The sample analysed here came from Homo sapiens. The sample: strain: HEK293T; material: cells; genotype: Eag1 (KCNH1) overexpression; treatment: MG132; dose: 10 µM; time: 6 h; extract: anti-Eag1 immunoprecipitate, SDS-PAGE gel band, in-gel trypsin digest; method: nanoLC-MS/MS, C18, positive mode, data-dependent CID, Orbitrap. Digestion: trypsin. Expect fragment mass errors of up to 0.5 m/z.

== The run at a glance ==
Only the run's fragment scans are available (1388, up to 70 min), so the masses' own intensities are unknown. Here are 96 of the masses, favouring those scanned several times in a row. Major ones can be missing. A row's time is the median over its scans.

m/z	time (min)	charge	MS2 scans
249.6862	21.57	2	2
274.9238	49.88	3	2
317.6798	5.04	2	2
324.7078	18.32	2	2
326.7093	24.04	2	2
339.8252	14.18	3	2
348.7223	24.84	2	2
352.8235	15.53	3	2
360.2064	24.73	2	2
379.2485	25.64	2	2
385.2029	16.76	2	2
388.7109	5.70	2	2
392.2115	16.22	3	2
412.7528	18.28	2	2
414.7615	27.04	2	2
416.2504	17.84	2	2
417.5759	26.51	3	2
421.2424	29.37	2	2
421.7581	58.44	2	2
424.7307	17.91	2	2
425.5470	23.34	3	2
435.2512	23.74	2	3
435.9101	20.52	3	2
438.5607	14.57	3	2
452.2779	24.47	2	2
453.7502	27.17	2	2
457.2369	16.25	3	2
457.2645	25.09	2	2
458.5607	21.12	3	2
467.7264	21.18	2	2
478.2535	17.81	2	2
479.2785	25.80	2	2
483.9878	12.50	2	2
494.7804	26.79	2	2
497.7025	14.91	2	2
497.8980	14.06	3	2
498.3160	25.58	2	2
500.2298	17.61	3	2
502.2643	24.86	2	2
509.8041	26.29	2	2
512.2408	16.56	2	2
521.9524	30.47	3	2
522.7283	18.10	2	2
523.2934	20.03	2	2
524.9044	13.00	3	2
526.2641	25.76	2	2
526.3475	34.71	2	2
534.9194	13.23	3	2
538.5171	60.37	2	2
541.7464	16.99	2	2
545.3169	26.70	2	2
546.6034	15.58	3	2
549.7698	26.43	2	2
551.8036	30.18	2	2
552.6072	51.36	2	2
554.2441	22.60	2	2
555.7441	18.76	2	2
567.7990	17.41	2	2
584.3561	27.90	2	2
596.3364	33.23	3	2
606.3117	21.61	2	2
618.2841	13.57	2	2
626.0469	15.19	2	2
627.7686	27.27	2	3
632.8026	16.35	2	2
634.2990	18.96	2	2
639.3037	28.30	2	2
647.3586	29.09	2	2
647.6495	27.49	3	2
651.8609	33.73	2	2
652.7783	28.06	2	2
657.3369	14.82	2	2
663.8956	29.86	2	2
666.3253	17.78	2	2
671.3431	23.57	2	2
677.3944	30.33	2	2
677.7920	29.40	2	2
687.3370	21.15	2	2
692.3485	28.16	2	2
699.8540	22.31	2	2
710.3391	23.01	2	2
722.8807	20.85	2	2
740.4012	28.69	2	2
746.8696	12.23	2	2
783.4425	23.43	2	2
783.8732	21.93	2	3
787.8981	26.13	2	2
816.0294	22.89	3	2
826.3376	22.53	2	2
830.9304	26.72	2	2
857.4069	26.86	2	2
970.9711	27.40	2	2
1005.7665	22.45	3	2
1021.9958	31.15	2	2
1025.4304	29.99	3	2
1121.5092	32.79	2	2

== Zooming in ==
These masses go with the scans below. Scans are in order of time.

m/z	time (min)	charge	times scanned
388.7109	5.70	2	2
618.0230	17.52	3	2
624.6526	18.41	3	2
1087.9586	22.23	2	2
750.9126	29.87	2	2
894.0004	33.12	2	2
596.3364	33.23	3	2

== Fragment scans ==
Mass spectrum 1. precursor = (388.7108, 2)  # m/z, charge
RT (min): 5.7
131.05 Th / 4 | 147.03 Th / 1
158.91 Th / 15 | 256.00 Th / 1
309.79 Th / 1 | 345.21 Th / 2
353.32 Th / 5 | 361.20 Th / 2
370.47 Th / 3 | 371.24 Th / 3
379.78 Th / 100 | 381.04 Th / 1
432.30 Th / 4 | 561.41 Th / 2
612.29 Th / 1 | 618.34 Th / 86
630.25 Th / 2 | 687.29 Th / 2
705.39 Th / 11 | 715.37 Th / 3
Sequence: ASGEATLK
Probability: 0.99
Annotated peaks:
- 131.05: a2+
- 147.03: y1+
- 158.91: b2+
- 345.21: b4+
- 353.32: y7++
- 361.20: y3+
- 379.78: precursor-H2O++
- 432.30: y4+
- 561.41: y5+
- 612.29: b7-H2O+
- 618.34: y6+
- 630.25: b7+
- 687.29: y7-H2O+
- 705.39: y7+

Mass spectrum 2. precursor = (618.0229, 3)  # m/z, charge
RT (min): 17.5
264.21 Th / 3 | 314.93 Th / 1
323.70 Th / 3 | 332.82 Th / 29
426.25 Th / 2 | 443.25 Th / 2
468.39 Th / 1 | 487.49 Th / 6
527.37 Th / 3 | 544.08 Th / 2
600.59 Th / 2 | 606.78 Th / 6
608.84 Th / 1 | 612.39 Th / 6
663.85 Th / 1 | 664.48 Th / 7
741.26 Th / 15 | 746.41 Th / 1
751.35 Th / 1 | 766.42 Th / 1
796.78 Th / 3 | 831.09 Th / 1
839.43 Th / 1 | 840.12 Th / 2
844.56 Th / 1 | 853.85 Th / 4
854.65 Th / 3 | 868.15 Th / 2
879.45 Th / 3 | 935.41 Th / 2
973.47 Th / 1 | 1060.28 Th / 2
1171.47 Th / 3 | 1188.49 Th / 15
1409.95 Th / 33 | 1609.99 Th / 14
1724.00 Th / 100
Sequence: KNEAPLILPPDHPVRR
Probability: 0.98
Annotated peaks:
- 264.21: y4++
- 332.82: y5++
- 426.25: b4-NH3+
- 443.25: b4+
- 487.49: y8++
- 527.37: y4+
- 600.59: y10++
- 612.39: precursor-H2O+++
- 664.48: y5+
- 741.26: y13++
- 879.45: b8+
- 973.47: y8+
- 1409.95: y12+
- 1609.99: y14+
- 1724.00: y15+

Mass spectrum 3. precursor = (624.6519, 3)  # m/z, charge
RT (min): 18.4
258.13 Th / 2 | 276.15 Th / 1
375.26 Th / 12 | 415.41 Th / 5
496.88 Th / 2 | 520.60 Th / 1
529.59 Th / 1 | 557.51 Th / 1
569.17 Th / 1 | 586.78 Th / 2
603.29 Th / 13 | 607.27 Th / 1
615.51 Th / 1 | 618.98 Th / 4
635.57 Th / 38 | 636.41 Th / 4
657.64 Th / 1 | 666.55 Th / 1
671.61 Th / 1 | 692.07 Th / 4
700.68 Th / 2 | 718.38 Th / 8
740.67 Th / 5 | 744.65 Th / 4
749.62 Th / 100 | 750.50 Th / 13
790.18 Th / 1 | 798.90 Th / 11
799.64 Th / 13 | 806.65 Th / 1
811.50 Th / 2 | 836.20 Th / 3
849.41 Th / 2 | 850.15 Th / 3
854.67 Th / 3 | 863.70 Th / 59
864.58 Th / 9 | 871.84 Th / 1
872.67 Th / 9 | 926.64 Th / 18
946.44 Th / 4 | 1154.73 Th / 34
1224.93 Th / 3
Sequence: LAAERGGRDLDDLDVEK
Probability: 0.99
Annotated peaks:
- 258.13: y2-H2O+
- 375.26: y3+
- 496.88: y13+++
- 603.29: y5+
- 618.98: precursor-H2O+++
- 635.57: b12++
- 692.07: b13++
- 718.38: y6+
- 744.65: y13++
- 749.62: b14++
- 798.90: b15++
- 811.50: b8+
- 854.67: b16-H2O++
- 863.70: b16++
- 926.64: b9+
- 946.44: y8+
- 1154.73: b11+

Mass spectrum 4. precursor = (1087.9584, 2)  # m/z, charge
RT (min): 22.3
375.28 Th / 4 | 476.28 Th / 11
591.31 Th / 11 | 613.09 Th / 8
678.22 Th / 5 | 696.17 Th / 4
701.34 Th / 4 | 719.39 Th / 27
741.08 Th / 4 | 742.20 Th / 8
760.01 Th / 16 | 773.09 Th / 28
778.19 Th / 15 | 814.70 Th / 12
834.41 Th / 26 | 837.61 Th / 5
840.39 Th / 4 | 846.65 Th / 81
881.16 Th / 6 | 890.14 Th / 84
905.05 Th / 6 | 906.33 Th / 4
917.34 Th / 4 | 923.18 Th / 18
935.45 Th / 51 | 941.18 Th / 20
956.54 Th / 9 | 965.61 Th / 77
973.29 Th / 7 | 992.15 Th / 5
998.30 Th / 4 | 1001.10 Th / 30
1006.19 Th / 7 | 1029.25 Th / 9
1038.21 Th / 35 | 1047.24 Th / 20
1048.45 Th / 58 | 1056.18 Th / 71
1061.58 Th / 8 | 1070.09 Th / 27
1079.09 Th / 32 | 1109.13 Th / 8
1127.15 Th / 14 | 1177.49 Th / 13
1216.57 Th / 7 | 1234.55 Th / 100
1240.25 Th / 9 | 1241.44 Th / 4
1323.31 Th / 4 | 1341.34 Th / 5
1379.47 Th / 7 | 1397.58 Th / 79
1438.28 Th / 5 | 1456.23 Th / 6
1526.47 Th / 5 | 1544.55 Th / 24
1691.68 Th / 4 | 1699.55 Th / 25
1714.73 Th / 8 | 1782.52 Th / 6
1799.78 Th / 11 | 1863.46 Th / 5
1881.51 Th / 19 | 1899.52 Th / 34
Sequence: no reliable match

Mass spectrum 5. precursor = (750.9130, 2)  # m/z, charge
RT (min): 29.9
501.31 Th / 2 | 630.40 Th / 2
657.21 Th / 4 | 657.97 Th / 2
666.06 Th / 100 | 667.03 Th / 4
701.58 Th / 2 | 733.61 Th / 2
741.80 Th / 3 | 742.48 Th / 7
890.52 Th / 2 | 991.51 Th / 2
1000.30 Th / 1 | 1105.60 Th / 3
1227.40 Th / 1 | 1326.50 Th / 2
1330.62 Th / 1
Sequence: VAPQNTFLENIVR
Probability: 0.99
Annotated peaks:
- 501.31: y4+
- 630.40: y5+
- 666.06: y11++
- 741.80: precursor-H2O++
- 890.52: y7+
- 1105.60: y9+
- 1326.50: b12+

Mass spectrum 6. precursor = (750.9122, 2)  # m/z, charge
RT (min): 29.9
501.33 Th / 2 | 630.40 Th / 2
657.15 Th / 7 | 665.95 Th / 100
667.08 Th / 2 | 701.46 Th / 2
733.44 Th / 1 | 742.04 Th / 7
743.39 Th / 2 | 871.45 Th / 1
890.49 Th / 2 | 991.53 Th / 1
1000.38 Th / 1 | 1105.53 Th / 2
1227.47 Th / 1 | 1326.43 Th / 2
Same precursor as scan 5 and at about the same time. The peaks in common include scan 5's y4+, y5+, y7+, y9+ and y11++.
Sequence: VAPQNTFLENIVR
Probability: 0.99
Annotated peaks:
- 501.33: y4+
- 630.40: y5+
- 665.95: y11++
- 742.04: precursor-H2O++
- 743.39: y6+
- 871.45: b8+
- 890.49: y7+
- 991.53: y8+
- 1000.38: b9+
- 1105.53: y9+

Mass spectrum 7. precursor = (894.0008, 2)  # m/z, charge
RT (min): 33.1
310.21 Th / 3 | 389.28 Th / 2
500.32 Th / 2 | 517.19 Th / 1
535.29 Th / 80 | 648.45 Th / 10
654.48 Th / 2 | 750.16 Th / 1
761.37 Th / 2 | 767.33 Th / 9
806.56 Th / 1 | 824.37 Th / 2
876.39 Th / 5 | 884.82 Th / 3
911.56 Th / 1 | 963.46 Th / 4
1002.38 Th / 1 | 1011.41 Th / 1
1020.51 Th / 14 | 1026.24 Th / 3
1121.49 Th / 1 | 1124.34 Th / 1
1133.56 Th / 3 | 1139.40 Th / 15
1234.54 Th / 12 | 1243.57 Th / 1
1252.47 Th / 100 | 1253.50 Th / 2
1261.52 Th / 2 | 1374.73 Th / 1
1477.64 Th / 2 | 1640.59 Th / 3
Sequence: LAEVLQLGSDILPQYK
Probability: 0.99
Annotated peaks:
- 310.21: y2+
- 517.19: y4-H2O+
- 535.29: y4+
- 648.45: y5+
- 761.37: y6+
- 767.33: b7+
- 824.37: b8+
- 876.39: y7+
- 884.82: precursor-H2O++
- 963.46: y8+
- 1020.51: y9+
- 1026.24: b10+
- 1121.49: b11-H2O+
- 1133.56: y10+
- 1139.40: b11+
- 1234.54: b12-H2O+
- 1243.57: y11-H2O+
- 1252.47: b12+
- 1253.50: b12+ 13C
- 1261.52: y11+
- 1477.64: b14+
- 1640.59: b15+

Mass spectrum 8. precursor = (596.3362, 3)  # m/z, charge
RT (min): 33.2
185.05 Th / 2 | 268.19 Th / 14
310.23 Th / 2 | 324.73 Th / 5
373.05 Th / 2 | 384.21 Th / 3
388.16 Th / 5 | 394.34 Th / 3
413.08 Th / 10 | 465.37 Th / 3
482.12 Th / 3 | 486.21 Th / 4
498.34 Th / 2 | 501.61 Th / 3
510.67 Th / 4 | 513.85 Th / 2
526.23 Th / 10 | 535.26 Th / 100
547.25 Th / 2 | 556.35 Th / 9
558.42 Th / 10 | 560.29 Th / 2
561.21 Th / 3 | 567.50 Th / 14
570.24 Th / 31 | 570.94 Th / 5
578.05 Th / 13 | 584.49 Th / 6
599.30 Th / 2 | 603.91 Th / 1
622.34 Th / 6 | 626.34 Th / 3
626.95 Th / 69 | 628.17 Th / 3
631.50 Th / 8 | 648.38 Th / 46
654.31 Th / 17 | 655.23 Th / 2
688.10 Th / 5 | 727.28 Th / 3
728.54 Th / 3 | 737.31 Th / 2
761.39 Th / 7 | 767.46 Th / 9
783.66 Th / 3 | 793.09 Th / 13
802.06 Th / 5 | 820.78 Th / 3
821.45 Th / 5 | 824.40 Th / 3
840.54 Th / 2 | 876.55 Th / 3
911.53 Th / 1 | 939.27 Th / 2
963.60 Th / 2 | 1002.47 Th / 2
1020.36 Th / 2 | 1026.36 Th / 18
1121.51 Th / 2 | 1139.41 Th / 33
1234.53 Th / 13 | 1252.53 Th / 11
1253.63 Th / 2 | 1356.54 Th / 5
The same neutral mass as scan 7, in a different charge state and at about the same time. Recurring here: that scan's b8+, b10+, b11+, b12+, y4+, y5+, y6+ and y7+.
Sequence: LAEVLQLGSDILPQYK
Probability: 0.99
Annotated peaks:
- 185.05: b2+
- 268.19: y4++
- 324.73: y5++
- 413.08: b4+
- 482.12: y8++
- 510.67: y9++
- 513.85: b10++
- 526.23: b5+
- 535.26: y4+
- 558.42: y10-H2O++
- 561.21: b11-H2O++
- 567.50: y10++
- 570.24: b11++
- 622.34: y11-H2O++
- 626.34: a6+
- 626.95: b12++
- 631.50: y11++
- 648.38: y5+
- 654.31: b6+
- 655.23: b6+ 13C
- 688.10: y12++
- 761.39: y6+
- 767.46: b7+
- 793.09: y14-H2O++
- 802.06: y14++
- 820.78: b15++
- 824.40: b8+
- 876.55: y7+
- 911.53: b9+
- 1026.36: b10+
- 1139.41: b11+
- 1234.53: b12-H2O+
- 1252.53: b12+
- 1253.63: b12+ 13C

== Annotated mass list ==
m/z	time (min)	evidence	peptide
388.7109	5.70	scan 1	ASGEATLK
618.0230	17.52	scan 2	KNEAPLILPPDHPVRR
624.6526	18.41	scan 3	LAAERGGRDLDDLDVEK
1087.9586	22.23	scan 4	unlabelled
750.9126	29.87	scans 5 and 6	VAPQNTFLENIVR
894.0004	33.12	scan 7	LAEVLQLGSDILPQYK
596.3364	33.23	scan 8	LAEVLQLGSDILPQYK